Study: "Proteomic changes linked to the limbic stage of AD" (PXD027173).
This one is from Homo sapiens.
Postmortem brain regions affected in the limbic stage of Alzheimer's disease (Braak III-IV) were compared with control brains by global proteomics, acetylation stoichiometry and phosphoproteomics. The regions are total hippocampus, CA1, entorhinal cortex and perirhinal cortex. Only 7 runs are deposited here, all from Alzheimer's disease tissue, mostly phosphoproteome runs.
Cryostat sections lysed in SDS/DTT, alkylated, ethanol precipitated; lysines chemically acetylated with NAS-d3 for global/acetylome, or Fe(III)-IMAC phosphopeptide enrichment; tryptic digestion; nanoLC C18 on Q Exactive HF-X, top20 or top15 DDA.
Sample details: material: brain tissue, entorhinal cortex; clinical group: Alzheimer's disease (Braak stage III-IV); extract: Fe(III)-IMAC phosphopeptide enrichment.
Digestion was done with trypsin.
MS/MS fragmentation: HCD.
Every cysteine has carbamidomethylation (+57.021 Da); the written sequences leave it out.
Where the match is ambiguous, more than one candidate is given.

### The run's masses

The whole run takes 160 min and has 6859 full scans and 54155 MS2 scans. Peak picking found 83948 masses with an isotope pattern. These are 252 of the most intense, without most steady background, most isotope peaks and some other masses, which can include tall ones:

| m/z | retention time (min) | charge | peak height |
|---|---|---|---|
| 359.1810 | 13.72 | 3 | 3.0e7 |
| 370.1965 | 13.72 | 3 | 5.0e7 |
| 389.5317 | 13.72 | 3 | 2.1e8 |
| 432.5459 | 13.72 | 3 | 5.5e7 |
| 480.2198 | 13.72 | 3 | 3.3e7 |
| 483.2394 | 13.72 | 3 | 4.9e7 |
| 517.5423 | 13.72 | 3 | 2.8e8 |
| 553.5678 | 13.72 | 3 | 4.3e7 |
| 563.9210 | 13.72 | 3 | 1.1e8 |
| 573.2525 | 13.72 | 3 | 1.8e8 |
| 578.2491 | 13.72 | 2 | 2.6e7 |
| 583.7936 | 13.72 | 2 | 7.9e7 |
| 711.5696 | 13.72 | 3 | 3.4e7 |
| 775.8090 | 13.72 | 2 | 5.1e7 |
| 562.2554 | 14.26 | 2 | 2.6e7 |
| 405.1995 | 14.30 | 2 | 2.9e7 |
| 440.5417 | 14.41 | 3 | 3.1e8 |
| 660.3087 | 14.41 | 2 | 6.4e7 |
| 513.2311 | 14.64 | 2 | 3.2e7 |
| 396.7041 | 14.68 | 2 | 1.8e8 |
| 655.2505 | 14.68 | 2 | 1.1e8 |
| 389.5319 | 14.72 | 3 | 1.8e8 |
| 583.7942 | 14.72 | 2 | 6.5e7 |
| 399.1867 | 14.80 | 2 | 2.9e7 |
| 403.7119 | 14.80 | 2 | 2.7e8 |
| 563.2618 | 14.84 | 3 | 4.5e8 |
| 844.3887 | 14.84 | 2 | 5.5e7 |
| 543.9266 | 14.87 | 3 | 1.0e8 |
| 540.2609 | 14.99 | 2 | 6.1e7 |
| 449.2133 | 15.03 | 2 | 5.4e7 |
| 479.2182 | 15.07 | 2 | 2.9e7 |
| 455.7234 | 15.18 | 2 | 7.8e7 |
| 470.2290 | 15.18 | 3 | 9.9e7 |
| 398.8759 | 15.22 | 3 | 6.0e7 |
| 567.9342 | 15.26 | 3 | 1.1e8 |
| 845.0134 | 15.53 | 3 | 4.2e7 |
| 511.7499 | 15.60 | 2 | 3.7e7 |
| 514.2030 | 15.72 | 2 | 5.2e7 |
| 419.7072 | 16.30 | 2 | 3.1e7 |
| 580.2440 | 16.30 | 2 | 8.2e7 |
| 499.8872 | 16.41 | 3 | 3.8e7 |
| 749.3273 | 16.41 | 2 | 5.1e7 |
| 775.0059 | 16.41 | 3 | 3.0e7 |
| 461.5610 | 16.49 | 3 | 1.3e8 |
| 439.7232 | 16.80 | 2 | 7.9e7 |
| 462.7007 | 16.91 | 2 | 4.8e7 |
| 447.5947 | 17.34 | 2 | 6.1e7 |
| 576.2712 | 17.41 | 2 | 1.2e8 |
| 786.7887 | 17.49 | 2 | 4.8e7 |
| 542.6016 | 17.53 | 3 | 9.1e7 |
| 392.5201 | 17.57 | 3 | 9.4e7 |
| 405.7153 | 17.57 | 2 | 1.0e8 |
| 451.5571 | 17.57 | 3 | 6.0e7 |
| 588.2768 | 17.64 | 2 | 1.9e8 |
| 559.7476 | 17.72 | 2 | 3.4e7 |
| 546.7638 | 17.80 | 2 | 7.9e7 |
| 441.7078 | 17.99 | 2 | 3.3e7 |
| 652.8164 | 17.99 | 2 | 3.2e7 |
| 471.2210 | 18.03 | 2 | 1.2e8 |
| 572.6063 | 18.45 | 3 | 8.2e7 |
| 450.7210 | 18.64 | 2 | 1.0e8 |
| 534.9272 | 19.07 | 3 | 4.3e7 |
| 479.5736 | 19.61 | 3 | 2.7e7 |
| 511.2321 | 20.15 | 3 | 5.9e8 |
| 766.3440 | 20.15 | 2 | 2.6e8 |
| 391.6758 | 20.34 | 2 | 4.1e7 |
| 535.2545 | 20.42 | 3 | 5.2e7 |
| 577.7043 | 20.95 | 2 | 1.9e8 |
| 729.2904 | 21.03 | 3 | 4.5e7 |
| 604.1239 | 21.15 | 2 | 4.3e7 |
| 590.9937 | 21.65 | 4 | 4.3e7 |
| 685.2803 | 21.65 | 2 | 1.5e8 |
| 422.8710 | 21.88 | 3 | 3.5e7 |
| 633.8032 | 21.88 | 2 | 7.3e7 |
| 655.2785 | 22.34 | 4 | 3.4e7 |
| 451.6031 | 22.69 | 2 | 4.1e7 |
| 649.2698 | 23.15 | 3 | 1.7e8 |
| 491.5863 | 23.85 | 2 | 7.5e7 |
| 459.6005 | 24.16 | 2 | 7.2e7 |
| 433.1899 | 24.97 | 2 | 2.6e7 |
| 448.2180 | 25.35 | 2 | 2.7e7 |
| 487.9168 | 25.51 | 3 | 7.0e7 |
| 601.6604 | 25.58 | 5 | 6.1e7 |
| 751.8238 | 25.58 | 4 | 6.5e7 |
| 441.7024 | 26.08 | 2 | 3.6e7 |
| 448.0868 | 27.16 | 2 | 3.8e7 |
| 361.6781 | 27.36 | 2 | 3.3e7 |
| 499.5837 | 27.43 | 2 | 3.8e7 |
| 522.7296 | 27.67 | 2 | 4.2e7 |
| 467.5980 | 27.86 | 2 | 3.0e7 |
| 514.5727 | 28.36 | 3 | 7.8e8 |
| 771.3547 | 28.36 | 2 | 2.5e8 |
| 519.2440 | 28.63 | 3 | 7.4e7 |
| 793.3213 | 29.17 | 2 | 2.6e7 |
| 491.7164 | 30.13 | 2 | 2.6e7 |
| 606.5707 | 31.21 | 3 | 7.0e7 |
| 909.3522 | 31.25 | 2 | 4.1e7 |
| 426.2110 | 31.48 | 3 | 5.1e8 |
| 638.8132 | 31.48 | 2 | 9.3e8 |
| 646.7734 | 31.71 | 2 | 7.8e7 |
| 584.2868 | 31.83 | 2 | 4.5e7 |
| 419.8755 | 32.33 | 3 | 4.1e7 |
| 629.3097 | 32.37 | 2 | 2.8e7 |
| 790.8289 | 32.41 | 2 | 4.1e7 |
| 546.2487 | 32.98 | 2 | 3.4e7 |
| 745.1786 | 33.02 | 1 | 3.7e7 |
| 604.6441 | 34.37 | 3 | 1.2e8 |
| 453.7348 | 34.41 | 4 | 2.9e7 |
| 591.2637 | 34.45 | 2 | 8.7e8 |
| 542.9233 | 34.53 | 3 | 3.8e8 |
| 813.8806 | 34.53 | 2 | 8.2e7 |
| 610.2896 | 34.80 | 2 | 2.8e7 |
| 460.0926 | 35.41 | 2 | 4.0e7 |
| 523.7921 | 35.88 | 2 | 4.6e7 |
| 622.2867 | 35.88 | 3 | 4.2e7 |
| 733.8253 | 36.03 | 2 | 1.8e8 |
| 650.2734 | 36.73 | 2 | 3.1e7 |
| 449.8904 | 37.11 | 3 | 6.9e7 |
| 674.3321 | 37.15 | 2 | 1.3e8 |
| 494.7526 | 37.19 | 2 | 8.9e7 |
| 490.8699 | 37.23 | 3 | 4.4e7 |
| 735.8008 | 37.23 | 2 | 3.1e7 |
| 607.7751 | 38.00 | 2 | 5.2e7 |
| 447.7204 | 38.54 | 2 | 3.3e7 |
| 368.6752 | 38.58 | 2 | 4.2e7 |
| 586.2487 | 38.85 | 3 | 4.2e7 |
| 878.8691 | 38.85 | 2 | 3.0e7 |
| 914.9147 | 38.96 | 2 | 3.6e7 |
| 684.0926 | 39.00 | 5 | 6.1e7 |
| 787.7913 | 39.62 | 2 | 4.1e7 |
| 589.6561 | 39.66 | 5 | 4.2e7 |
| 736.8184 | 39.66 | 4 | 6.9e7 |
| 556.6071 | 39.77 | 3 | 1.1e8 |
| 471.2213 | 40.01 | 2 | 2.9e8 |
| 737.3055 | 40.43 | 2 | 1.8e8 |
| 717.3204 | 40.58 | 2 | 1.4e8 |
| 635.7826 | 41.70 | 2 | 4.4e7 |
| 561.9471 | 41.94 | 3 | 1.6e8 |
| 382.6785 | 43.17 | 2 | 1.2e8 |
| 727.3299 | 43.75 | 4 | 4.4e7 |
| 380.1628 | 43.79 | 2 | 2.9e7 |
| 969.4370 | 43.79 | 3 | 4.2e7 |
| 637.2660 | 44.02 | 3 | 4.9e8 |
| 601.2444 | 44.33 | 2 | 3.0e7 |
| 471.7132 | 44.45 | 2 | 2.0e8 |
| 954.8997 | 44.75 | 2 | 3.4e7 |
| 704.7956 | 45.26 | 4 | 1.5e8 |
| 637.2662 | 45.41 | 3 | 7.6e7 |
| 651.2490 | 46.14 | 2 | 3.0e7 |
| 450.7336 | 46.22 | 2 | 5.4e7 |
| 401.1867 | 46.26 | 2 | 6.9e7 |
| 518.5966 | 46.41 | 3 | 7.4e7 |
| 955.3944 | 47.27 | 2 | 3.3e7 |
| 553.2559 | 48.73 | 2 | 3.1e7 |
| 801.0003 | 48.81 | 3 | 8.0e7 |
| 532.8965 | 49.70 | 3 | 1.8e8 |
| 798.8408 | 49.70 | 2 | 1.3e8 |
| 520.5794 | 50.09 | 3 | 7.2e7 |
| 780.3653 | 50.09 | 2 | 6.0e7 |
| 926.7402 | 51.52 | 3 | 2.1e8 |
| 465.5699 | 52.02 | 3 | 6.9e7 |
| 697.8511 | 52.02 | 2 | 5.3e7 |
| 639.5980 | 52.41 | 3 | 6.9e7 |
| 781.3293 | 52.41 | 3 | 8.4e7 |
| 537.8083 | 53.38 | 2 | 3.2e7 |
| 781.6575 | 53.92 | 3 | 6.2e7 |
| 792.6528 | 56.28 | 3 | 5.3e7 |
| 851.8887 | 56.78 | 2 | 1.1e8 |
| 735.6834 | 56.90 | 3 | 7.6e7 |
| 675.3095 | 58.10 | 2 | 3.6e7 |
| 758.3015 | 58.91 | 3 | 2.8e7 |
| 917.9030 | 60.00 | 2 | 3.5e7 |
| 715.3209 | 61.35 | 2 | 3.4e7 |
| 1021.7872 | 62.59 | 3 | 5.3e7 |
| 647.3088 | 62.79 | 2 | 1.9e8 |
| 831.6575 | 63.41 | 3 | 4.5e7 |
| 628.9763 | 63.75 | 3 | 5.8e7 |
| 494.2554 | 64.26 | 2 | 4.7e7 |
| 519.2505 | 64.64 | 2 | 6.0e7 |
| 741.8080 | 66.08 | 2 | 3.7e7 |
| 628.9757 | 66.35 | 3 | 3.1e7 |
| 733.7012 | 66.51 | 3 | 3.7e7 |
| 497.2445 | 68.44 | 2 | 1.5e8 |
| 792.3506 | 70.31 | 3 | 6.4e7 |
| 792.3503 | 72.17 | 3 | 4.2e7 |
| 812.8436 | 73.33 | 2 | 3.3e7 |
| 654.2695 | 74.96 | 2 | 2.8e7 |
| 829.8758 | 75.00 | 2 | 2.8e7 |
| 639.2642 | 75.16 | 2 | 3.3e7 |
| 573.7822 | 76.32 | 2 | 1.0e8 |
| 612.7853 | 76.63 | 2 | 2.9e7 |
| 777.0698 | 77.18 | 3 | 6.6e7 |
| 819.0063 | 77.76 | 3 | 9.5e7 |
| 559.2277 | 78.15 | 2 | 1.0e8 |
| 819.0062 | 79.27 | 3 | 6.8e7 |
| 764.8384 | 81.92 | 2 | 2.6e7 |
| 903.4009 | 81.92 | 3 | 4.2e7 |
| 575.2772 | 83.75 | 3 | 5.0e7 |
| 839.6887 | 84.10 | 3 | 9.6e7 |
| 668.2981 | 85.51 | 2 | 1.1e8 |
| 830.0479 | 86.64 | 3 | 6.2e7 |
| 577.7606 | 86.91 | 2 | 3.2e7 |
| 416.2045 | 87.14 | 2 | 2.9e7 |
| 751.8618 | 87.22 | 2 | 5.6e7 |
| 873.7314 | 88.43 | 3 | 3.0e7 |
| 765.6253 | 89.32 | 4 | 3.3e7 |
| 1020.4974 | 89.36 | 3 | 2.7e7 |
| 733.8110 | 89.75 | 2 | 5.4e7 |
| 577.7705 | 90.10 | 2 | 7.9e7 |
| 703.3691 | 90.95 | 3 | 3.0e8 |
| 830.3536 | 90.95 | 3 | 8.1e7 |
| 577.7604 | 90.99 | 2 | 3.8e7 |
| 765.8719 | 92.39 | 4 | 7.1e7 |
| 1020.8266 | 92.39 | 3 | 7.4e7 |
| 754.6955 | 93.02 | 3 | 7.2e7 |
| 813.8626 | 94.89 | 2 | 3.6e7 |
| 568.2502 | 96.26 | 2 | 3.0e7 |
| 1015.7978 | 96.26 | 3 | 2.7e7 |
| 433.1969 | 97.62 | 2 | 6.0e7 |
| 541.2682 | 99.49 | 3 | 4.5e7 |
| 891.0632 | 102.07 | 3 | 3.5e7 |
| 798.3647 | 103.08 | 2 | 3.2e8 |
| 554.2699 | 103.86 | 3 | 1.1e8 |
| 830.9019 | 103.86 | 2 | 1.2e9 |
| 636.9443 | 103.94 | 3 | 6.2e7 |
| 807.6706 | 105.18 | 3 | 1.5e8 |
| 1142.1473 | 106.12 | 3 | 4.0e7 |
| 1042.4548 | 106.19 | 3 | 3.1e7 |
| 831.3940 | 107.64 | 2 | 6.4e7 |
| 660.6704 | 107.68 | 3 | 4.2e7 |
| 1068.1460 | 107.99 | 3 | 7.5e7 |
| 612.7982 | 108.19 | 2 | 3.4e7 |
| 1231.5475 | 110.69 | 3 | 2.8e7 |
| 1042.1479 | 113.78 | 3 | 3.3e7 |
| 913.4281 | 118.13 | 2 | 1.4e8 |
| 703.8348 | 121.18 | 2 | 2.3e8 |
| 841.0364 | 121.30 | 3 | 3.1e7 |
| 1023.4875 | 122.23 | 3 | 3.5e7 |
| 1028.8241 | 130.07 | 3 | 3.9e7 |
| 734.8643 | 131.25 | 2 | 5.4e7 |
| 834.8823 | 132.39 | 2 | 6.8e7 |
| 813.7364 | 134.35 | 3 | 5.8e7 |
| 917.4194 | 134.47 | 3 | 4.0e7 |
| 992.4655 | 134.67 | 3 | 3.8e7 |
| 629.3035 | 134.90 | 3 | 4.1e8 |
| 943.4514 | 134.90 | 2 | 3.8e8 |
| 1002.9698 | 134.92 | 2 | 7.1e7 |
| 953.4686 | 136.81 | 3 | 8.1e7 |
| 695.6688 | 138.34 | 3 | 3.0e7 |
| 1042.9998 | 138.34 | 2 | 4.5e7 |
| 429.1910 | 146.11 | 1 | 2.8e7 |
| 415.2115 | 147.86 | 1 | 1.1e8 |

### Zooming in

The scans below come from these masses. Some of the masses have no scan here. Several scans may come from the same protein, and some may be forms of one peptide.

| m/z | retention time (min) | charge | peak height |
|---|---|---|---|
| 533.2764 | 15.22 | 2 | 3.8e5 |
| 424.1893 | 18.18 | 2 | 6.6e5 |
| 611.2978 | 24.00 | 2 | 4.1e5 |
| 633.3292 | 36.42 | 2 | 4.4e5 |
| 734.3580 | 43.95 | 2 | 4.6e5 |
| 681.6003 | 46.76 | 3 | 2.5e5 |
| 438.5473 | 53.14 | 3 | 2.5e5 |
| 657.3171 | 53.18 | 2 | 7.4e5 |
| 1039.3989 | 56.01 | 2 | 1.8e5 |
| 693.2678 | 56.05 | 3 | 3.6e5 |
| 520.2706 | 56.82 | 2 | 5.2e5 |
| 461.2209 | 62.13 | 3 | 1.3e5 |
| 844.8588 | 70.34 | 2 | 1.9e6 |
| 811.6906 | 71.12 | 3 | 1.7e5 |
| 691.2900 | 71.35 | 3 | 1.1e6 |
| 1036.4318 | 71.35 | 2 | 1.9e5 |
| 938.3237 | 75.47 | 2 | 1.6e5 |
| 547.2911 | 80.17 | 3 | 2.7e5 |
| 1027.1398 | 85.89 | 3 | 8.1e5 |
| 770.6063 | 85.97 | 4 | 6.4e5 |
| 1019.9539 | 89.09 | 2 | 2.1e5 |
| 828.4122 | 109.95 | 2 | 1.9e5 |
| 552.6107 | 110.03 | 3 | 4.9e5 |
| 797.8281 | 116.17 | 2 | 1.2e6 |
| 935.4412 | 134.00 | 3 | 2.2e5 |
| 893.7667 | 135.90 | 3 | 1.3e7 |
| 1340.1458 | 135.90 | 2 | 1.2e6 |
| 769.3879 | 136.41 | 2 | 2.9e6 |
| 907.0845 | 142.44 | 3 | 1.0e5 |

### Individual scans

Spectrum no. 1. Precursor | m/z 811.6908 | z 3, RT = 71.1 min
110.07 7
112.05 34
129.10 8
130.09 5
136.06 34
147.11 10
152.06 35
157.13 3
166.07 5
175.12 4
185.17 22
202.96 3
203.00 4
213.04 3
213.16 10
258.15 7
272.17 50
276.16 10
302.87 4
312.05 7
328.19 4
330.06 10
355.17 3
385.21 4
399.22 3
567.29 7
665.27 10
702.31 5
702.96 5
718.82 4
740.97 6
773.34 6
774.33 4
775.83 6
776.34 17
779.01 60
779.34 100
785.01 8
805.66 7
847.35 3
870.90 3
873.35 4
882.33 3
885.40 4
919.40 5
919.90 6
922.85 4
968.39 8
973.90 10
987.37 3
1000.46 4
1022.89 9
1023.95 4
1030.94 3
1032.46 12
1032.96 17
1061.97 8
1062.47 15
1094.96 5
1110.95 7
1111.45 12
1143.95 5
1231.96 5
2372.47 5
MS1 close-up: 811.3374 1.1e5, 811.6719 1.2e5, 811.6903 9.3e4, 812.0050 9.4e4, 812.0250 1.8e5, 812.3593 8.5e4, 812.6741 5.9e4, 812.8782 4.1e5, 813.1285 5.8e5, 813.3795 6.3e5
Proposed sequence: IVDGLGGEHQEM[Oxidation]TTFHPES[Phospho]PR 0.90
Source protein: Protocadherin Fat 3 (FAT3, Q8TDW7)
Annotated peaks:
mz,ion
175.12,y1
272.17,y2
665.27,y5
968.39,y16^2
1110.95,y19^2
740.97,y19^3
213.16,b2
328.19,b3
385.21,b4
567.29,y5-H3PO4
919.40,y16-H3PO4^2
1061.97,y19-H3PO4^2
1032.46,b19-H3PO4^2
185.17,a2
110.07,immonium H
919.90,y16-H3PO4^2 iso1
1032.96,b19-H3PO4^2 iso1
1062.47,y19-H3PO4^2 iso1
1111.45,y19^2 iso1

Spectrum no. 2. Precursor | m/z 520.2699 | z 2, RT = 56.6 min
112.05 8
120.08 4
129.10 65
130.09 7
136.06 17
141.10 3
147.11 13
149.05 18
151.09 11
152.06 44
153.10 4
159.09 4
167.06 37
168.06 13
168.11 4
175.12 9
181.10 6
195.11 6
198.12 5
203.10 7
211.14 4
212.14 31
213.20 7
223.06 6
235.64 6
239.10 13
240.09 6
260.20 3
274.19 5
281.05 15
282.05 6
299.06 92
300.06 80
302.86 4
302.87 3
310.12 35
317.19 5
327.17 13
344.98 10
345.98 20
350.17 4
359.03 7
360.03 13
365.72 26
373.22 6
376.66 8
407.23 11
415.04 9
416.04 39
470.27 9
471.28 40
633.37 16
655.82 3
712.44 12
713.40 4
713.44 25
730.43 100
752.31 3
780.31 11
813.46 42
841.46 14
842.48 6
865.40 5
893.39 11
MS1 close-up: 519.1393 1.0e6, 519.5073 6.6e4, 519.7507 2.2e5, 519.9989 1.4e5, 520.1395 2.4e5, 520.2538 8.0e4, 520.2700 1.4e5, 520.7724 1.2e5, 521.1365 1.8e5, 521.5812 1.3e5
Proposed sequence: KT[Phospho]PPTLFR 0.99
Source protein: Phospholipid-transporting ATPase IB (ATP8A2, Q9NTI2)
Annotated peaks:
mz,ion
175.12,y1
633.37,y5
317.19,y5^2
730.43,y6
365.72,y6^2
310.12,b2
713.40,y6-NH3
813.46,y7-H3PO4
407.23,y7-H3PO4^2
212.14,b2-H3PO4
471.28,parent-H3PO4^2
120.08,immonium F

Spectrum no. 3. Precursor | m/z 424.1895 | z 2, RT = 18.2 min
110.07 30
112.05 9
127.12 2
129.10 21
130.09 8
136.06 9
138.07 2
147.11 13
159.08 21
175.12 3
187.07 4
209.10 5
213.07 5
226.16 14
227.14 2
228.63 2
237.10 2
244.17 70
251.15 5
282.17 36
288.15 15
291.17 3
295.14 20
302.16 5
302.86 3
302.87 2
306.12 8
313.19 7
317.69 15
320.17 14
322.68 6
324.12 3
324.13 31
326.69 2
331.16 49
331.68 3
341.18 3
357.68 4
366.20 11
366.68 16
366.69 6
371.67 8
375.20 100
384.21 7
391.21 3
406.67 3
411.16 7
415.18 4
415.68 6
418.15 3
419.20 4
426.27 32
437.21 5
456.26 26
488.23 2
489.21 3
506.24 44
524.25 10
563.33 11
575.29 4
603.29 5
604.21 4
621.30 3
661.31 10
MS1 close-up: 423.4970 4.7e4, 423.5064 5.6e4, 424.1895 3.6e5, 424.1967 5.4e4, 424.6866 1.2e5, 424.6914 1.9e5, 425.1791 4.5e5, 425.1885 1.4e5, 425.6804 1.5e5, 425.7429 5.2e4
Proposed sequence: DAHLS[Phospho]PK 0.99
Source protein: Adenylate cyclase type 9 (ADCY9, O60503)
Annotated peaks:
mz,ion
147.11,y1
244.17,y2
411.16,y3
524.25,y4
661.31,y5
331.16,y5^2
366.68,y6^2
187.07,b2
324.13,b3
437.21,b4
604.21,b5
129.10,y1-H2O
130.09,y1-NH3
226.16,y2-H2O
227.14,y2-NH3
313.19,y3-H3PO4
426.27,y4-H3PO4
563.33,y5-H3PO4
282.17,y5-H3PO4^2
317.69,y6-H3PO4^2
306.12,b3-H2O
419.20,b4-H2O
506.24,b5-H3PO4
603.29,b6-H3PO4
159.08,a2
375.20,parent-H3PO4^2
415.18,parent-H2O^2
415.68,parent-NH3^2
209.10,internal-AH
251.15,internal-HL
418.15,internal-HLS[Phospho]
110.07,immonium H

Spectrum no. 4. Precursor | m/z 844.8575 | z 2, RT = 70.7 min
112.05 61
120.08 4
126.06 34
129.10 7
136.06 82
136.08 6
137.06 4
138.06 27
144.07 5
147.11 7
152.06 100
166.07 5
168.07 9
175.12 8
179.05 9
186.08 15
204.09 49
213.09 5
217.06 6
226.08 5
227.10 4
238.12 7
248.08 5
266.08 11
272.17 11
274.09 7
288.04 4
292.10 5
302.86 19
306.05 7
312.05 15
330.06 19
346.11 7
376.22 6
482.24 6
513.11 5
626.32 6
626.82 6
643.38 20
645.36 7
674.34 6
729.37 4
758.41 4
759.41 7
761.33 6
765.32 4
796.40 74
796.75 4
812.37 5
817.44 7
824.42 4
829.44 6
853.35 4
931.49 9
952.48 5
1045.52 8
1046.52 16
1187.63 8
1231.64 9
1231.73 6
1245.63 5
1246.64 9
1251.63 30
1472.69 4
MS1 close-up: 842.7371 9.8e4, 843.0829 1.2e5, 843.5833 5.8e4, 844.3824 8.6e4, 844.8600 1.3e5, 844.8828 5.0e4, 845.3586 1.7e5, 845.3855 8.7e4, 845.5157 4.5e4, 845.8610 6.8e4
Proposed sequence: M[Oxidation]S[Phospho]ESLDTADPAVTGAK 0.90
Source protein: Ras-related protein Rab-3A (RAB3A, P20336)
Annotated peaks:
mz,ion
147.11,y1
376.22,y4
643.38,y7
758.41,y8
829.44,y9
1045.52,y11
1245.63,y13
129.10,y1-H2O
217.06,b2-H3PO4
346.11,b3-H3PO4
513.11,b4-H2O

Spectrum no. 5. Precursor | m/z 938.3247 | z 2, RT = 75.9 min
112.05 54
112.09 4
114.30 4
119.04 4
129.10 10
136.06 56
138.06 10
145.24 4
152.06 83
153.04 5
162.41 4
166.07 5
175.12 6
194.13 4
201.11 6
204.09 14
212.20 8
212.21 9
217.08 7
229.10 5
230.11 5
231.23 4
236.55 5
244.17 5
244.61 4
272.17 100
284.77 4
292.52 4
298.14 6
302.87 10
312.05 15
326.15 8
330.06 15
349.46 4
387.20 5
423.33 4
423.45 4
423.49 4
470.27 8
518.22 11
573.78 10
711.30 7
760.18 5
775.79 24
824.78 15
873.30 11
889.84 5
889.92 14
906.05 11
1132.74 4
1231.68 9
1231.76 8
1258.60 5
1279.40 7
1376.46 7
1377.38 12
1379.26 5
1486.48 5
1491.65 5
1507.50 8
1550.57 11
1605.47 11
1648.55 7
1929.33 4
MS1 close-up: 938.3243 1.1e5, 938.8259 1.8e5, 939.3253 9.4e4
Proposed sequence: MPPPCS[Phospho]DSCDFDDPR 0.55; else MPPPCSDS[Phospho]CDFDDPR 0.35
The site of the modification is ambiguous.
Source protein: Phospholipid-transporting ATPase IB (ATP8A2, Q9NTI2)
Annotated peaks, assuming the first:
mz,ion
175.12,y1
272.17,y2
387.20,y3
229.10,b2
326.15,b3
201.11,a2
112.09,immonium R-NH3

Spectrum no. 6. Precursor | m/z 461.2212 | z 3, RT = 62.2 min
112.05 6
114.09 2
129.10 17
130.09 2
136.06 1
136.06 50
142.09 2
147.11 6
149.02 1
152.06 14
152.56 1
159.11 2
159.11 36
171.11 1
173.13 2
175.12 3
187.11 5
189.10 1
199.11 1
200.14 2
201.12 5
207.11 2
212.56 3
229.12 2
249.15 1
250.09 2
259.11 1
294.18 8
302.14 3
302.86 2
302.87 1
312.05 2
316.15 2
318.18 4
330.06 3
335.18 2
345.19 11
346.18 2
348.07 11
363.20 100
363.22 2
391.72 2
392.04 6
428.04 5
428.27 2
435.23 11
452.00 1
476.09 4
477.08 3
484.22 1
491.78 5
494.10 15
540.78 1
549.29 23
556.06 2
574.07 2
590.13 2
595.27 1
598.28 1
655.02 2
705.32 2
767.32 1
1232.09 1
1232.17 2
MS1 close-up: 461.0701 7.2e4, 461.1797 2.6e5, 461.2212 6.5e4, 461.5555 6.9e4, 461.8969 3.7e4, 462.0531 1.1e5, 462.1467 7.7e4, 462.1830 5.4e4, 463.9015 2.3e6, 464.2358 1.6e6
Proposed sequence: SVDISLGDS[Phospho]PRR 0.99
Source protein: Pleckstrin homology domain-containing family A member 7 (PLEKHA7, Q6IQ23)
Annotated peaks:
mz,ion
175.12,y1
428.27,y3
595.27,y4
767.32,y6
484.22,y8^2
598.28,y10^2
187.11,b2
302.14,b3
249.15,y4-H3PO4^2
335.18,y6-H3PO4^2
391.72,y7-H3PO4^2
435.23,y8-H3PO4^2
491.78,y9-H3PO4^2
549.29,y10-H3PO4^2
159.11,a2
316.15,internal-DIS

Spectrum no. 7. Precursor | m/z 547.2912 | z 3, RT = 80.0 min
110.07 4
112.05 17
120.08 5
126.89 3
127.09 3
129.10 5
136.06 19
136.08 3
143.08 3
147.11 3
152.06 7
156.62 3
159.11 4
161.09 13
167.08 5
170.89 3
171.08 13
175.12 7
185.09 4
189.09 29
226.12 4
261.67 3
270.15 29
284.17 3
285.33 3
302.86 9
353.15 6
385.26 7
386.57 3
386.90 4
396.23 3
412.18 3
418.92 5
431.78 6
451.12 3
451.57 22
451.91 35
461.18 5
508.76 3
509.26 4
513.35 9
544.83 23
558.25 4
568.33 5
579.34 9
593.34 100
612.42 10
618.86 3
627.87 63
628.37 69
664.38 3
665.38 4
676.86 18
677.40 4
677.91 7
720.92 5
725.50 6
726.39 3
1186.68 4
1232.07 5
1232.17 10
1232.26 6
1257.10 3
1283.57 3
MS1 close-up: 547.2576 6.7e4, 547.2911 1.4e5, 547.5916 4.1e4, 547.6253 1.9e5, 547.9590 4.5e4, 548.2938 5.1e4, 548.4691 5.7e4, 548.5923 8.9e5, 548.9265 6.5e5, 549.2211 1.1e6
Proposed sequence: TSVPS[Phospho]PEHLVKPLR 0.99
Source protein: Isoform 6 of DENN domain-containing protein 1A (DENND1A, Q8TEH3-6) (or a close relative)
Annotated peaks:
mz,ion
175.12,y1
385.26,y3
513.35,y4
612.42,y5
725.50,y6
431.78,y7^2
544.83,y9^2
676.86,y11^2
451.57,y11^3
726.39,y12^2
189.09,b2
579.34,y10-H3PO4^2
627.87,y11-H3PO4^2
677.40,y12-H3PO4^2
720.92,y13-H3PO4^2
171.08,b2-H2O
270.15,b3-H2O
161.09,a2
461.18,internal-VPS[Phospho]P
110.07,immonium H
451.91,y11^3 iso1
628.37,y11-H3PO4^2 iso1

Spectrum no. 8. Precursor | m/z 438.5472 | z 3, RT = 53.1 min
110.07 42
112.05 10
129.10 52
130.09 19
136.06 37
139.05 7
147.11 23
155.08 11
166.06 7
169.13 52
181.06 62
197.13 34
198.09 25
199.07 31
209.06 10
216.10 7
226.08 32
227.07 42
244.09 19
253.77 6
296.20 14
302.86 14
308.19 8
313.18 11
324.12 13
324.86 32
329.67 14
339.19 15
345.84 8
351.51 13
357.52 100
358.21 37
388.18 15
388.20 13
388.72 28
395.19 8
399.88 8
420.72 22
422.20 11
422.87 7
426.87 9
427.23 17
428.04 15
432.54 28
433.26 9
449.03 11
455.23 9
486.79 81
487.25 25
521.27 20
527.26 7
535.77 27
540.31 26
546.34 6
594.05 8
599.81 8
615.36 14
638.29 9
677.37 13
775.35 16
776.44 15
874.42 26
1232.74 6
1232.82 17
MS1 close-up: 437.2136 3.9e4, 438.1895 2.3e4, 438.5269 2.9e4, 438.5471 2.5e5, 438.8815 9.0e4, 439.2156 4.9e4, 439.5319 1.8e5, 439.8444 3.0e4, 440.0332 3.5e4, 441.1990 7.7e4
Proposed sequence: QDPVVHLS[Phospho]PNK 0.99
Source protein: Signal-induced proliferation-associated 1-like protein 1 (SIPA1L1, O43166)
Annotated peaks:
mz,ion
147.11,y1
358.21,y3
638.29,y5
775.35,y6
388.18,y6^2
874.42,y7
487.25,y8^2
535.77,y9^2
357.52,y9^3
244.09,b2
129.10,y1-H2O
130.09,y1-NH3
427.23,y4-H3PO4
540.31,y5-H3PO4
677.37,y6-H3PO4
339.19,y6-H3PO4^2
776.44,y7-H3PO4
388.72,y7-H3PO4^2
486.79,y9-H3PO4^2
527.26,y9-NH3^2
226.08,b2-H2O
227.07,b2-NH3
324.12,b3-NH3
422.20,b4-H2O
521.27,b5-H2O
329.67,b6-H2O^2
216.10,a2
432.54,parent-H2O^3
169.13,internal-PV-CO
197.13,internal-PV
296.20,internal-PVV
433.26,internal-PVVH
546.34,internal-PVVHL
110.07,immonium H

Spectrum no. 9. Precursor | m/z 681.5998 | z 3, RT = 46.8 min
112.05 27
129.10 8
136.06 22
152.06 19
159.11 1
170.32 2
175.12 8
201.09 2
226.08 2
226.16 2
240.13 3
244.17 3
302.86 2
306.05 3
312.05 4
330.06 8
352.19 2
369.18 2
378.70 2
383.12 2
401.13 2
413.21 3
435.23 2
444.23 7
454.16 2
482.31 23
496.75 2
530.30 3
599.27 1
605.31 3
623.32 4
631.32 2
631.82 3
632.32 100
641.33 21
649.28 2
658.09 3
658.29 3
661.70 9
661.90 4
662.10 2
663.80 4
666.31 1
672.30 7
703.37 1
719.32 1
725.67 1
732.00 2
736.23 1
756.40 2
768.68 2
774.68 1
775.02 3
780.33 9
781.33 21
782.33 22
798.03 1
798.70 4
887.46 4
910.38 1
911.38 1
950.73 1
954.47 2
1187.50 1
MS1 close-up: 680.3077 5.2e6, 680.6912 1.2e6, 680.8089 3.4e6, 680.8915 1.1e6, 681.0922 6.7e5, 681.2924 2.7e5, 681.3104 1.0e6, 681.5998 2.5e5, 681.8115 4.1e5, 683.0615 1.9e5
Proposed sequence: ESDSAEGDEAES[Phospho]PEQQVR 0.90
Source protein: Isoform 6 of DENN domain-containing protein 1A (DENND1A, Q8TEH3-6) (or a close relative)
Annotated peaks:
mz,ion
175.12,y1
530.30,y4
756.40,y6
378.70,y6^2
641.33,y5-H2O
413.21,y7-H3PO4^2
954.47,y8-H3PO4
663.80,y12-H3PO4^2
401.13,b4-H2O

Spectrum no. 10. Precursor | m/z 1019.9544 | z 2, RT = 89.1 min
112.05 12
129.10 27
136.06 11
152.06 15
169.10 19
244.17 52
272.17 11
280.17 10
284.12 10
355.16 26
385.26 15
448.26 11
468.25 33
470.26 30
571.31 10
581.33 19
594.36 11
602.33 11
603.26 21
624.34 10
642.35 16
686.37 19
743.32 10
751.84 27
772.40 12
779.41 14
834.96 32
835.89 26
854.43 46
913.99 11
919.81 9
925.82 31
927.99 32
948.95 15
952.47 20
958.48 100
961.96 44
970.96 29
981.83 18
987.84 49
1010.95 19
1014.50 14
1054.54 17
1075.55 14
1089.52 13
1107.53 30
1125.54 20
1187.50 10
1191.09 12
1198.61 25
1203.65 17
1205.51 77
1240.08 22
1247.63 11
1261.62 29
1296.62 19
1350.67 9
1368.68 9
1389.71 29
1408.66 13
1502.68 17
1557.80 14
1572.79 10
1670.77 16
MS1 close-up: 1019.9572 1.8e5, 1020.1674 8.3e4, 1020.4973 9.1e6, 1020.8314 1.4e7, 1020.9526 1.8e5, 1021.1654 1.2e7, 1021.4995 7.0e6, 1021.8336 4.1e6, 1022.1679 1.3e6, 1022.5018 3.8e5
Proposed sequence: [Acetyl]-ATDDKTS[Phospho]PTLDSANDLPR 0.45; else [Acetyl]-ATDDKT[Phospho]SPTLDSANDLPR 0.45
The site of the modification is ambiguous.
Source protein: 1-phosphatidylinositol 3-phosphate 5-kinase (PIKFYVE, Q9Y2I7)
Annotated peaks, assuming the first:
mz,ion
272.17,y2
385.26,y3
772.40,y7
1198.61,y11
1368.68,y13-H3PO4
743.32,b7-H3PO4
970.96,parent-H3PO4^2
1010.95,parent-H2O^2

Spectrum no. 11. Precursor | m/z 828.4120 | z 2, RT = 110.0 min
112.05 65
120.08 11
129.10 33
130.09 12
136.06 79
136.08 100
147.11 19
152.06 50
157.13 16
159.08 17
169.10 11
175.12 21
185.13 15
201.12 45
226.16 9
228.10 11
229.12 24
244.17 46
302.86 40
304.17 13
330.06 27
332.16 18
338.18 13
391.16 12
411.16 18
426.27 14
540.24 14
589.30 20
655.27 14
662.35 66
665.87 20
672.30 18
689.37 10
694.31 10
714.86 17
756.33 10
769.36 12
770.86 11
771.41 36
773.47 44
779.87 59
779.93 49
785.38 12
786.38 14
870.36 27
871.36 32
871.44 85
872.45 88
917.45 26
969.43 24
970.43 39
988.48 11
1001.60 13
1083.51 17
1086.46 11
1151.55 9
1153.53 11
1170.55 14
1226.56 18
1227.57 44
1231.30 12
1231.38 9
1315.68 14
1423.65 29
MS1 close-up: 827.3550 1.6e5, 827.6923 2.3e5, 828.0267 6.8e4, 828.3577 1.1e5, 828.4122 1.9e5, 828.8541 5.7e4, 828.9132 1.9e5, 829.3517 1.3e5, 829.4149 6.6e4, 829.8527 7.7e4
Proposed sequence: DLTNNNIPHLLS[Phospho]PK 0.99
Source protein: Cyclin-dependent kinase-like 5 (CDKL5, O76039)
Annotated peaks:
mz,ion
147.11,y1
244.17,y2
411.16,y3
871.44,y7
229.12,b2
672.30,b6
785.38,b7
129.10,y1-H2O
130.09,y1-NH3
226.16,y2-H2O
426.27,y4-H3PO4
773.47,y7-H3PO4
540.24,b5-H2O
655.27,b6-NH3
201.12,a2
872.45,y7 iso1

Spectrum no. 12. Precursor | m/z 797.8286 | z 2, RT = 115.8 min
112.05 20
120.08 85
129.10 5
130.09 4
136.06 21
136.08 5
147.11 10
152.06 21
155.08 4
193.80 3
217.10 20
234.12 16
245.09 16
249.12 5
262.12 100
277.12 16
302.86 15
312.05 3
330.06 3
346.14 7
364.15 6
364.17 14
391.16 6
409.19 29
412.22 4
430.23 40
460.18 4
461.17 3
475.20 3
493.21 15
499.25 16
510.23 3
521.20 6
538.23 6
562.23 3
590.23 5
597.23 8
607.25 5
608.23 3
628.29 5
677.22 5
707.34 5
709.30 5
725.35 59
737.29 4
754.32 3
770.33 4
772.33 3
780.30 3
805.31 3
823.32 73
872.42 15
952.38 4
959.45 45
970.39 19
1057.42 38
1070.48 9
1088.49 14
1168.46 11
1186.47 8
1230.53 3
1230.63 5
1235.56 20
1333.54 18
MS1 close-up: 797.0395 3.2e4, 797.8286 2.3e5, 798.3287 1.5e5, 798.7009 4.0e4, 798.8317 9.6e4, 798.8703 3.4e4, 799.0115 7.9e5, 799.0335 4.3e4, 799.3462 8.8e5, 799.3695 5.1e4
Proposed sequence: FNFESFPES[Phospho]PGEK 0.99
Source protein: Trafficking protein particle complex subunit 9 (TRAPPC9, Q96Q05)
Annotated peaks:
mz,ion
147.11,y1
430.23,y4
597.23,y5
823.32,y7
970.39,y8
1057.42,y9
1186.47,y10
1333.54,y11
262.12,b2
409.19,b3
538.23,b4
772.33,b6
129.10,y1-H2O
130.09,y1-NH3
412.22,y4-H2O
499.25,y5-H3PO4
628.29,y6-H3PO4
725.35,y7-H3PO4
805.31,y7-H2O
872.42,y8-H3PO4
952.38,y8-H2O
959.45,y9-H3PO4
1088.49,y10-H3PO4
1168.46,y10-H2O
1235.56,y11-H3PO4
245.09,b2-NH3
521.20,b4-NH3
607.25,b5-H2O
608.23,b5-NH3
754.32,b6-H2O
234.12,a2
510.23,a4
155.08,internal-PG
249.12,internal-FE-CO
277.12,internal-FE
346.14,internal-FES-H2O
364.15,internal-FES
391.16,internal-NFE
677.22,internal-PES[Phospho]PGE
120.08,immonium F

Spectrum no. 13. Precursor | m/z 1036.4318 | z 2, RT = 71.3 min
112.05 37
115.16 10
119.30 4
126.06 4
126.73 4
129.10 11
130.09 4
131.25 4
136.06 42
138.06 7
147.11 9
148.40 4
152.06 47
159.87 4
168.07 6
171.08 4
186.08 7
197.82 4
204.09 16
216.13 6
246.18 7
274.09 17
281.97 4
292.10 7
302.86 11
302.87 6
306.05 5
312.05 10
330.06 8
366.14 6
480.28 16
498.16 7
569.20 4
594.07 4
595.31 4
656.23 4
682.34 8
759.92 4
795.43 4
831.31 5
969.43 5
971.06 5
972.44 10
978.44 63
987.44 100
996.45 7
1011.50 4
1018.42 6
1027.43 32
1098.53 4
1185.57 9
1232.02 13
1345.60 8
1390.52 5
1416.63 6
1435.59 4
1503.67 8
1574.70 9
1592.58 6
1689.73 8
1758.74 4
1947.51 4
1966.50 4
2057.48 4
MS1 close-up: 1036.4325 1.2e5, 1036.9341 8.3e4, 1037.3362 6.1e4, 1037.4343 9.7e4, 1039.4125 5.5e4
Proposed sequence: KSS[Phospho]DASACSSSEISDSFVK 0.85; else KS[Phospho]SDASACSSSEISDSFVK 0.10
The site of the modification is ambiguous.
Source protein: Isoform 6 of cAMP-dependent protein kinase catalytic subunit beta (PRKACB, P22694-6)
Annotated peaks, assuming the first:
mz,ion
147.11,y1
246.18,y2
480.28,y4
595.31,y5
682.34,y6
795.43,y7
1011.50,y9
1098.53,y10
1185.57,y11
1345.60,y12
1416.63,y13
1503.67,y14
1574.70,y15
1689.73,y16
216.13,b2
498.16,b4
569.20,b5
656.23,b6
1390.52,b13
1592.58,b15
129.10,y1-H2O
130.09,y1-NH3
1758.74,y17-H3PO4
831.31,b16-H2O^2
987.44,parent-H3PO4^2
1027.43,parent-H2O^2

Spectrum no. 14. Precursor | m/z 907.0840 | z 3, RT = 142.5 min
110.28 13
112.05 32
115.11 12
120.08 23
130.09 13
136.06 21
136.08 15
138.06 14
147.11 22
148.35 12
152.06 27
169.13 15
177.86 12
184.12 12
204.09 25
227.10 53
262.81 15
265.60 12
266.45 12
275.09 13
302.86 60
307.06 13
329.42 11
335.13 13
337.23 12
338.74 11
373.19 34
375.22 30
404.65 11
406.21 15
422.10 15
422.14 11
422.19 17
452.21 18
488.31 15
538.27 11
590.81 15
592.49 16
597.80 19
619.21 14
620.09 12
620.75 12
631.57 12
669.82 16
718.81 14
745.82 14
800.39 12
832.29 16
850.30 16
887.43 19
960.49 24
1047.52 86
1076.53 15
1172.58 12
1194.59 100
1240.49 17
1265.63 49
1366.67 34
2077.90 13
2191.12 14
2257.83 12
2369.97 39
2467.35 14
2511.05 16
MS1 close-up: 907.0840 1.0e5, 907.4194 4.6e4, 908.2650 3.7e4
Proposed sequence: EGS[Phospho]PVSGSSPFQLTAFSDEDIIDLK 0.35; else EGSPVSGSS[Phospho]PFQLTAFSDEDIIDLK 0.30; else EGSPVS[Phospho]GSSPFQLTAFSDEDIIDLK 0.15; else EGSPVSGS[Phospho]SPFQLTAFSDEDIIDLK 0.10
The site of the modification is ambiguous.
Source protein: GTPase-activating Rap/Ran-GAP domain-like protein 3 (GARNL3, Q5VVW2)
Annotated peaks, assuming the first:
mz,ion
147.11,y1
375.22,y3
488.31,y4
960.49,y8
1047.52,y9
1194.59,y10
597.80,y10^2
1265.63,y11
1366.67,y12
1240.49,b12
130.09,y1-NH3
1076.53,y20-H2O^2
452.21,b5-H3PO4
619.21,b6-H2O
850.30,b9-H2O
373.19,internal-PFQ
120.08,immonium F

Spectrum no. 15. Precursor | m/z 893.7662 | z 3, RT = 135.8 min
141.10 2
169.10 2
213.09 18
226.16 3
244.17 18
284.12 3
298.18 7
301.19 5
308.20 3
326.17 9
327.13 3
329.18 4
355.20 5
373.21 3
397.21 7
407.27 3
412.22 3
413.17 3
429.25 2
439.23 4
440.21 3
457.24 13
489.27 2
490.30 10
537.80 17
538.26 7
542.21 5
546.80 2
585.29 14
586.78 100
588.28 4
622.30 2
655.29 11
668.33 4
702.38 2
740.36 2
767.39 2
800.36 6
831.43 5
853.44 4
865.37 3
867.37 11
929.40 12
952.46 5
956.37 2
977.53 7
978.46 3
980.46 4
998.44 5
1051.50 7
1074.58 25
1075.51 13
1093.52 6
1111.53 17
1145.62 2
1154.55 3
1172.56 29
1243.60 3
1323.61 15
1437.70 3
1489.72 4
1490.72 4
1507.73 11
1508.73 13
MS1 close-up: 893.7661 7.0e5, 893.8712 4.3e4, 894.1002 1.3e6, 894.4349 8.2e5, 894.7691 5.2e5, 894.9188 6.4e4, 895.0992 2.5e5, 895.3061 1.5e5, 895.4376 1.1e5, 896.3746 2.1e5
Proposed sequence: GTGLQPGEEELPDIAPPLVT[Phospho]PDEPK 0.99
Source protein: Ubiquitin carboxyl-terminal hydrolase 5 (USP5, P45974)
Annotated peaks:
mz,ion
244.17,y2
373.21,y3
585.29,y5
865.37,y7
978.46,y8
1075.51,y9
538.26,y9^2
1172.56,y10
586.78,y10^2
1243.60,y11
622.30,y11^2
329.18,b4
457.24,b5
740.36,b8
998.44,b10
1111.53,b11
1323.61,b13
1507.73,b15
226.16,y2-H2O
355.20,y3-H2O
668.33,y6-H3PO4
767.39,y7-H3PO4
977.53,y9-H3PO4
489.27,y9-H3PO4^2
1074.58,y10-H3PO4
1154.55,y10-H2O
537.80,y10-H3PO4^2
1145.62,y11-H3PO4
439.23,b5-H2O
440.21,b5-NH3
1093.52,b11-H2O
1489.72,b15-H2O
301.19,a4
429.25,a5
141.10,internal-AP-CO
169.10,internal-AP
213.09,internal-PD
284.12,internal-PGE
308.20,internal-PPL
326.17,internal-LPD
397.21,internal-PDIA
407.27,internal-PPLV
413.17,internal-PGEE
542.21,internal-PGEEE
588.28,internal-PPLVT[Phospho]
655.29,internal-PGEEEL
1490.72,b15-H2O iso1
1508.73,b15 iso1

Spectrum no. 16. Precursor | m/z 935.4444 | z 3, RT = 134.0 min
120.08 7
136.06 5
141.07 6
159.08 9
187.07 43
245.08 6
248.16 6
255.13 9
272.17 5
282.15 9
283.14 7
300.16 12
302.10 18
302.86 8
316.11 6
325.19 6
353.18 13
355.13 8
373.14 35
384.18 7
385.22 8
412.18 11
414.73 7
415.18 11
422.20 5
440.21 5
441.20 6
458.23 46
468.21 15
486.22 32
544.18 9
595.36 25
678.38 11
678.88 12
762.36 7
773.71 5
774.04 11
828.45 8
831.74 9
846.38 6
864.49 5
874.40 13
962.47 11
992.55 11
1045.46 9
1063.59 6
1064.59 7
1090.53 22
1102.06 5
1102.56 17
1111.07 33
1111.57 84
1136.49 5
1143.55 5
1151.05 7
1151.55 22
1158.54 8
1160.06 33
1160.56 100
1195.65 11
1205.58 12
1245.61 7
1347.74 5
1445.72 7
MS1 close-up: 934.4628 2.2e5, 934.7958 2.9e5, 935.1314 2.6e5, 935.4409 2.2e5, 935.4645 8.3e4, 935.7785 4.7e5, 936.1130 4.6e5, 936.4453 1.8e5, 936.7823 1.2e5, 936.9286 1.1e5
Proposed sequence: ADEGLPANESFLN[Deamidated]GNLAGASLS[Phospho]PLHTK 0.70; else ADEGLPAN[Deamidated]ESFLNGNLAGASLS[Phospho]PLHTK 0.15
Source protein: Cyclin-dependent kinase-like 5 (CDKL5, O76039)
Annotated peaks, assuming the first:
mz,ion
248.16,y2
385.22,y3
595.36,y5
762.36,y6
962.47,y8
1090.53,y10
1445.72,y14
1160.06,y22^2
187.07,b2
316.11,b3
373.14,b4
486.22,b5
864.49,y8-H3PO4
992.55,y10-H3PO4
1063.59,y11-H3PO4
1143.55,y11-H2O
1347.74,y14-H3PO4
1111.07,y22-H3PO4^2
1151.05,y22-H2O^2
1151.55,y22-NH3^2
355.13,b4-H2O
468.21,b5-H2O
159.08,a2
458.23,a5
245.08,internal-DE
282.15,internal-EGL-H2O
283.14,internal-PAN
300.16,internal-EGL
302.10,internal-DEG
412.18,internal-PANE
415.18,internal-DEGL
120.08,immonium F
1064.59,y11-H3PO4 iso1
1111.57,y22-H3PO4^2 iso1

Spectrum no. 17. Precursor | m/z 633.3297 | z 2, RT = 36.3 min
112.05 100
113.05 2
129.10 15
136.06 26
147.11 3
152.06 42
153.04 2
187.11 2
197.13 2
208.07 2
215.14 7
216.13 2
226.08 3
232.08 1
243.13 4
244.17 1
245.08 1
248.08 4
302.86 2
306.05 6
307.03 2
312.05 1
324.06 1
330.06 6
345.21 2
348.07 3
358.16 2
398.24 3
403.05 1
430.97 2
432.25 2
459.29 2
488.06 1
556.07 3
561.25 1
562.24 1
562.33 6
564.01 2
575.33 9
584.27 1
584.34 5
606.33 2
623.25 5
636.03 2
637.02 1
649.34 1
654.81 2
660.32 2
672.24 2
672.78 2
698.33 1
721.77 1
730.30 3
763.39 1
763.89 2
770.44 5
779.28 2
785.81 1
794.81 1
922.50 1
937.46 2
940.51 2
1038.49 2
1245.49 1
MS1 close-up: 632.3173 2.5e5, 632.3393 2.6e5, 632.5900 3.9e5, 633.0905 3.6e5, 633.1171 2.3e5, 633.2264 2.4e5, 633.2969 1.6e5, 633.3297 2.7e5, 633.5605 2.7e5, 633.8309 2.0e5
Proposed sequence: KVTS[Phospho]PLQSPTK 0.70; else KVT[Phospho]SPLQSPTK 0.15
The site of the modification is ambiguous.
Source protein: Pleckstrin homology domain-containing family A member 7 (PLEKHA7, Q6IQ23)
Annotated peaks, assuming the first:
mz,ion
147.11,y1
345.21,y3
432.25,y4
770.44,y7
1038.49,y9
129.10,y1-H2O
940.51,y9-H3PO4
398.24,b4-H3PO4
584.34,parent-H3PO4^2

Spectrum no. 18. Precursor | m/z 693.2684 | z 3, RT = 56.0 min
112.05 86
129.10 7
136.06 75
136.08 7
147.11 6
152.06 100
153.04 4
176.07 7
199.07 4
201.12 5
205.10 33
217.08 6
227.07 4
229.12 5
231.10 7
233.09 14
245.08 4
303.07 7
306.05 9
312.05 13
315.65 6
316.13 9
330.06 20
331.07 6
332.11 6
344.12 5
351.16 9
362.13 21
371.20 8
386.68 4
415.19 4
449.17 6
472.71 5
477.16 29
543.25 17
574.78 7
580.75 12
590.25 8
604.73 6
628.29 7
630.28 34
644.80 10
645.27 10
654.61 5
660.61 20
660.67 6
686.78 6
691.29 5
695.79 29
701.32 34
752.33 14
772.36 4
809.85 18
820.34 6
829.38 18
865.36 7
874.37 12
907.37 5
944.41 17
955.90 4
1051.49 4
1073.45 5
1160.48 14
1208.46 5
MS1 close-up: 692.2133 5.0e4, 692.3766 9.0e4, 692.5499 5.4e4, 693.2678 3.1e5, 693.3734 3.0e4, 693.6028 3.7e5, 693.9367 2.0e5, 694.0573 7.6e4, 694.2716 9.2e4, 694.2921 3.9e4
Proposed sequence: S[Phospho]YEDLTESEDGAASGDSHK 0.99
Source protein: Vacuolar fusion protein MON1 homolog A (MON1A, Q86VX9)
Annotated peaks:
mz,ion
147.11,y1
371.20,y3
543.25,y5
630.28,y6
315.65,y6^2
701.32,y7
351.16,y7^2
772.36,y8
386.68,y8^2
829.38,y9
415.19,y9^2
944.41,y10
472.71,y10^2
1073.45,y11
1160.48,y12
580.75,y12^2
645.27,y13^2
695.79,y14^2
752.33,y15^2
809.85,y16^2
874.37,y17^2
955.90,y18^2
331.07,b2
129.10,y1-H2O
686.78,y14-H2O^2
865.36,y17-H2O^2
233.09,b2-H3PO4
362.13,b3-H3PO4
477.16,b4-H3PO4
590.25,b5-H3PO4
691.29,b6-H3PO4
820.34,b7-H3PO4
907.37,b8-H3PO4
1208.46,b11-H3PO4
303.07,a2
660.61,parent-H3PO4^3
199.07,internal-ES-H2O
201.12,internal-DL-CO
217.08,internal-ES
227.07,internal-ED-H2O
229.12,internal-DL
231.10,internal-TE
245.08,internal-ED
332.11,internal-SED
136.08,immonium Y

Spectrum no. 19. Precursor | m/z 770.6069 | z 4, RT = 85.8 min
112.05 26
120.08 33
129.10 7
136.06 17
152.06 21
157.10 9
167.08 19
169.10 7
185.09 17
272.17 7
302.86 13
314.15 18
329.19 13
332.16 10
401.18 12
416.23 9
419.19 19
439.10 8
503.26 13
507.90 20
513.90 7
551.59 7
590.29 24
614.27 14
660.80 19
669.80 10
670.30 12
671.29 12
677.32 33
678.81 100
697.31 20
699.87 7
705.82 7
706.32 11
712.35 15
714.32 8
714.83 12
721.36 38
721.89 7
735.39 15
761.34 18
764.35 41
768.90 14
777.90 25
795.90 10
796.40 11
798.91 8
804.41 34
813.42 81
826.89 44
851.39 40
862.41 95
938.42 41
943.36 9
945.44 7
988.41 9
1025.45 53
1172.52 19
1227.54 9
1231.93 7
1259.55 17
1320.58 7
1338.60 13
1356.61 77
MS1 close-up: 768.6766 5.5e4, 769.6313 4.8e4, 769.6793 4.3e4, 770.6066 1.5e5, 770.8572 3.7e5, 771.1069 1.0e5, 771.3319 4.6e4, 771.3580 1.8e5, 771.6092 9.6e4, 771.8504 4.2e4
Proposed sequence: SS[Phospho]PKEELHPAAPSQLAPSFSSSSSSSSGPR 0.80; else S[Phospho]SPKEELHPAAPSQLAPSFSSSSSSSSGPR 0.20
The site of the modification is ambiguous.
Source protein: Signal-induced proliferation-associated 1-like protein 1 (SIPA1L1, O43166)
Annotated peaks, assuming the first:
mz,ion
272.17,y2
329.19,y3
416.23,y4
503.26,y5
590.29,y6
677.32,y7
764.35,y8
851.39,y9
938.42,y10
1025.45,y11
1172.52,y12
1259.55,y13
1356.61,y14
678.81,y14^2
714.32,y15^2
988.41,b8
1227.54,b11
614.27,b11^2
706.32,b13^2
513.90,b14^3
826.89,b15^2
551.59,b15^3
862.41,b16^2
1338.60,y14-H2O
669.80,y14-H2O^2
697.31,b13-H2O^2
721.36,b14-H3PO4^2
761.34,b14-H2O^2
777.90,b15-H3PO4^2
813.42,b16-H3PO4^2
945.44,b18-H2O^2
157.10,internal-PS-CO
167.08,internal-PS-H2O
169.10,internal-PA
185.09,internal-PS
314.15,internal-PSF-H2O
332.16,internal-PSF
419.19,internal-PSFS
120.08,immonium F
670.30,y14-H2O^2 iso1
714.83,y15^2 iso1

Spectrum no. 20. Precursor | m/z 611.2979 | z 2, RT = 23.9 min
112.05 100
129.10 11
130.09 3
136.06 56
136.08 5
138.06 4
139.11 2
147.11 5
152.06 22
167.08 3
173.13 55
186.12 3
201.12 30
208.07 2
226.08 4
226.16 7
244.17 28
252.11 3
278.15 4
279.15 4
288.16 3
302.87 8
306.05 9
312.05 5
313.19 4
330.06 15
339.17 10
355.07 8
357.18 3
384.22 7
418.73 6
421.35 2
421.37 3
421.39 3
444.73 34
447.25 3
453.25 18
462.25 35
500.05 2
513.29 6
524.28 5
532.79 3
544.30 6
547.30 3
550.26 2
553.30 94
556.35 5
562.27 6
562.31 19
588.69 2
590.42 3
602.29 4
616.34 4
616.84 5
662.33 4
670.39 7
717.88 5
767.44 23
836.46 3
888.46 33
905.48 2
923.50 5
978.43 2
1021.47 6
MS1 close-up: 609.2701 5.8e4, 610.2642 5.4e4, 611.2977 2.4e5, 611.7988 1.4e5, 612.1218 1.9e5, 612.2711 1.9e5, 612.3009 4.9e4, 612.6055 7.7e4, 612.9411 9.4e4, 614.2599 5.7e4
Proposed sequence: SLSS[Phospho]PGGPSKPK 0.99
Source protein: Tether containing UBX domain for GLUT4 (ASPSCR1, Q9BZE9)
Annotated peaks:
mz,ion
147.11,y1
244.17,y2
556.35,y5
670.39,y7
767.44,y8
384.22,y8^2
1021.47,y10
201.12,b2
288.16,b3
978.43,b10
129.10,y1-H2O
130.09,y1-NH3
226.16,y2-H2O
836.46,y9-H3PO4
418.73,y9-H3PO4^2
923.50,y10-H3PO4
462.25,y10-H3PO4^2
357.18,b4-H3PO4
173.13,a2
562.31,parent-H3PO4^2
602.29,parent-H2O^2
313.19,internal-PSK
524.28,internal-PGGPSK

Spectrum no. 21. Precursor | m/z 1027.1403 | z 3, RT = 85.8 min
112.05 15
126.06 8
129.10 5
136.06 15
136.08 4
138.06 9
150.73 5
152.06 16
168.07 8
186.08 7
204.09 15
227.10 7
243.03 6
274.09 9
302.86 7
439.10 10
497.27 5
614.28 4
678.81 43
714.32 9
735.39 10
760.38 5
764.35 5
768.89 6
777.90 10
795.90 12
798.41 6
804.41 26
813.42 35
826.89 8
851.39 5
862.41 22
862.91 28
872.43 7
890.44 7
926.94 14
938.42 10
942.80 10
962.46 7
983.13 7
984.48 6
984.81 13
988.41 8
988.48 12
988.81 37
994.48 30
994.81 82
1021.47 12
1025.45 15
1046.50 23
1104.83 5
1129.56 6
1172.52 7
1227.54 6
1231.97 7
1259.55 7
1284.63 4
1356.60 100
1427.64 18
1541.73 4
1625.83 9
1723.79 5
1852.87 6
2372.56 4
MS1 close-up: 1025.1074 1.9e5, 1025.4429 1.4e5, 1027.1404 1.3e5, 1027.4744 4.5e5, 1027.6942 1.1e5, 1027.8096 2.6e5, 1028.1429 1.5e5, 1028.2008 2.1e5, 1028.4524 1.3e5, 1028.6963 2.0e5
Proposed sequence: SS[Phospho]PKEELHPAAPSQLAPSFSSSSSSSSGPR 0.65; else S[Phospho]SPKEELHPAAPSQLAPSFSSSSSSSSGPR 0.25
The site of the modification is ambiguous.
Source protein: Signal-induced proliferation-associated 1-like protein 1 (SIPA1L1, O43166)
Annotated peaks, assuming the first:
mz,ion
764.35,y8
851.39,y9
938.42,y10
1025.45,y11
1172.52,y12
1259.55,y13
1356.60,y14
678.81,y14^2
1427.64,y15
714.32,y15^2
1852.87,y19
926.94,y19^2
962.46,y20^2
1046.50,y22^2
988.41,b8
1227.54,b11
614.28,b11^2
826.89,b15^2
1723.79,b16
862.41,b16^2
890.44,b8-H3PO4
1129.56,b11-H3PO4
777.90,b15-H3PO4^2
1625.83,b16-H3PO4
813.42,b16-H3PO4^2
994.48,parent-H3PO4^3
1021.47,parent-NH3^3
497.27,internal-PSQLA
862.91,b16^2 iso1
994.81,parent-H3PO4^3 iso1

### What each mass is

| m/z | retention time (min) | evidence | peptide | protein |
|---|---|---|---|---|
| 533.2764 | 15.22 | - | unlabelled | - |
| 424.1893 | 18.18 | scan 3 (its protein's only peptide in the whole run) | DAHLS[Phospho]PK | ADCY9 (rests on one peptide) |
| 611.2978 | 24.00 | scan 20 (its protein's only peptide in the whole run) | SLSS[Phospho]PGGPSKPK | ASPSCR1 (rests on one peptide) |
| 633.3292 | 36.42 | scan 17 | KVTS[Phospho]PLQSPTK (site uncertain) | PLEKHA7 |
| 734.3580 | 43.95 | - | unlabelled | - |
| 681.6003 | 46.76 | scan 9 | ESDSAEGDEAES[Phospho]PEQQVR | DENND1A (or a close relative) |
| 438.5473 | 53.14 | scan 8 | QDPVVHLS[Phospho]PNK | SIPA1L1 |
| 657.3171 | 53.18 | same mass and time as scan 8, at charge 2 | QDPVVHLS[Phospho]PNK | SIPA1L1 |
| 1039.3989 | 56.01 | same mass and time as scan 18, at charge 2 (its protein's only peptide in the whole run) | S[Phospho]YEDLTESEDGAASGDSHK | MON1A (rests on one peptide) |
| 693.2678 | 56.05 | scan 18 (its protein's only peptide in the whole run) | S[Phospho]YEDLTESEDGAASGDSHK | MON1A (rests on one peptide) |
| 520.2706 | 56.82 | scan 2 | KT[Phospho]PPTLFR | ATP8A2 |
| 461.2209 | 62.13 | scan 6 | SVDISLGDS[Phospho]PRR | PLEKHA7 |
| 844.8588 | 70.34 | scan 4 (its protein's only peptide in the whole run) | M[Oxidation]S[Phospho]ESLDTADPAVTGAK | RAB3A (rests on one peptide) |
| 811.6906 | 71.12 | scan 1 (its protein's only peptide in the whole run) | IVDGLGGEHQEM[Oxidation]TTFHPES[Phospho]PR | FAT3 (rests on one peptide) |
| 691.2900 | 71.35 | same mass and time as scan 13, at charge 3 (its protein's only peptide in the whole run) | KSS[Phospho]DASACSSSEISDSFVK (site uncertain) | PRKACB (rests on one peptide) |
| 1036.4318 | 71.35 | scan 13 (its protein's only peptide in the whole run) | KSS[Phospho]DASACSSSEISDSFVK (site uncertain) | PRKACB (rests on one peptide) |
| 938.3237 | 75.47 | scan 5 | MPPPCS[Phospho]DSCDFDDPR (site uncertain) | ATP8A2 |
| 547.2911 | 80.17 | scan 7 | TSVPS[Phospho]PEHLVKPLR | DENND1A (or a close relative) |
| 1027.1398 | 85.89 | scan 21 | SS[Phospho]PKEELHPAAPSQLAPSFSSSSSSSSGPR (site uncertain) | SIPA1L1 |
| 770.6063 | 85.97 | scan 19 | SS[Phospho]PKEELHPAAPSQLAPSFSSSSSSSSGPR (site uncertain) | SIPA1L1 |
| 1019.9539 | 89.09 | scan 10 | [Acetyl]-ATDDKTS[Phospho]PTLDSANDLPR (site uncertain) | PIKFYVE |
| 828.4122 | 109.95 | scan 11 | DLTNNNIPHLLS[Phospho]PK | CDKL5 |
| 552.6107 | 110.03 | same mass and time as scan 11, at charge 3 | DLTNNNIPHLLS[Phospho]PK | CDKL5 |
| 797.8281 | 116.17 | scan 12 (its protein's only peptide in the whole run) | FNFESFPES[Phospho]PGEK | TRAPPC9 (rests on one peptide) |
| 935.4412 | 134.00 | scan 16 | ADEGLPANESFLN[Deamidated]GNLAGASLS[Phospho]PLHTK (uncertain) | CDKL5 |
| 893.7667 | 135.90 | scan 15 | GTGLQPGEEELPDIAPPLVT[Phospho]PDEPK | USP5 |
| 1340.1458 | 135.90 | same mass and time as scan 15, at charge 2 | GTGLQPGEEELPDIAPPLVT[Phospho]PDEPK | USP5 |
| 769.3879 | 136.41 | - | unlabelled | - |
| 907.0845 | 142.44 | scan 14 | EGS[Phospho]PVSGSSPFQLTAFSDEDIIDLK (site uncertain) | GARNL3 |

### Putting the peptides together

- Scans 2 and 5: 2 peptides of Phospholipid-transporting ATPase IB (ATP8A2, Q9NTI2). These scans cover residues 468-482 and 1140-1147 of its 1188 residues.
- Scans 6 and 17: 2 peptides of Pleckstrin homology domain-containing family A member 7 (PLEKHA7, Q6IQ23). These scans cover residues 604-615 and 900-910 of its 1121 residues.
- Scans 7 and 9: 2 peptides of Isoform 6 of DENN domain-containing protein 1A (DENND1A, Q8TEH3-6). These scans cover residues 487-500 and 546-563 of its 1020 residues. Each could also come from a close relative.
- Scans 8, 19 and 21: 2 peptides of Signal-induced proliferation-associated 1-like protein 1 (SIPA1L1, O43166). These scans cover residues 1263-1273 and 1442-1471 of its 1804 residues.
- Scans 11 and 16: 2 peptides of Cyclin-dependent kinase-like 5 (CDKL5, O76039). These scans cover residues 356-382 and 396-409 of its 960 residues.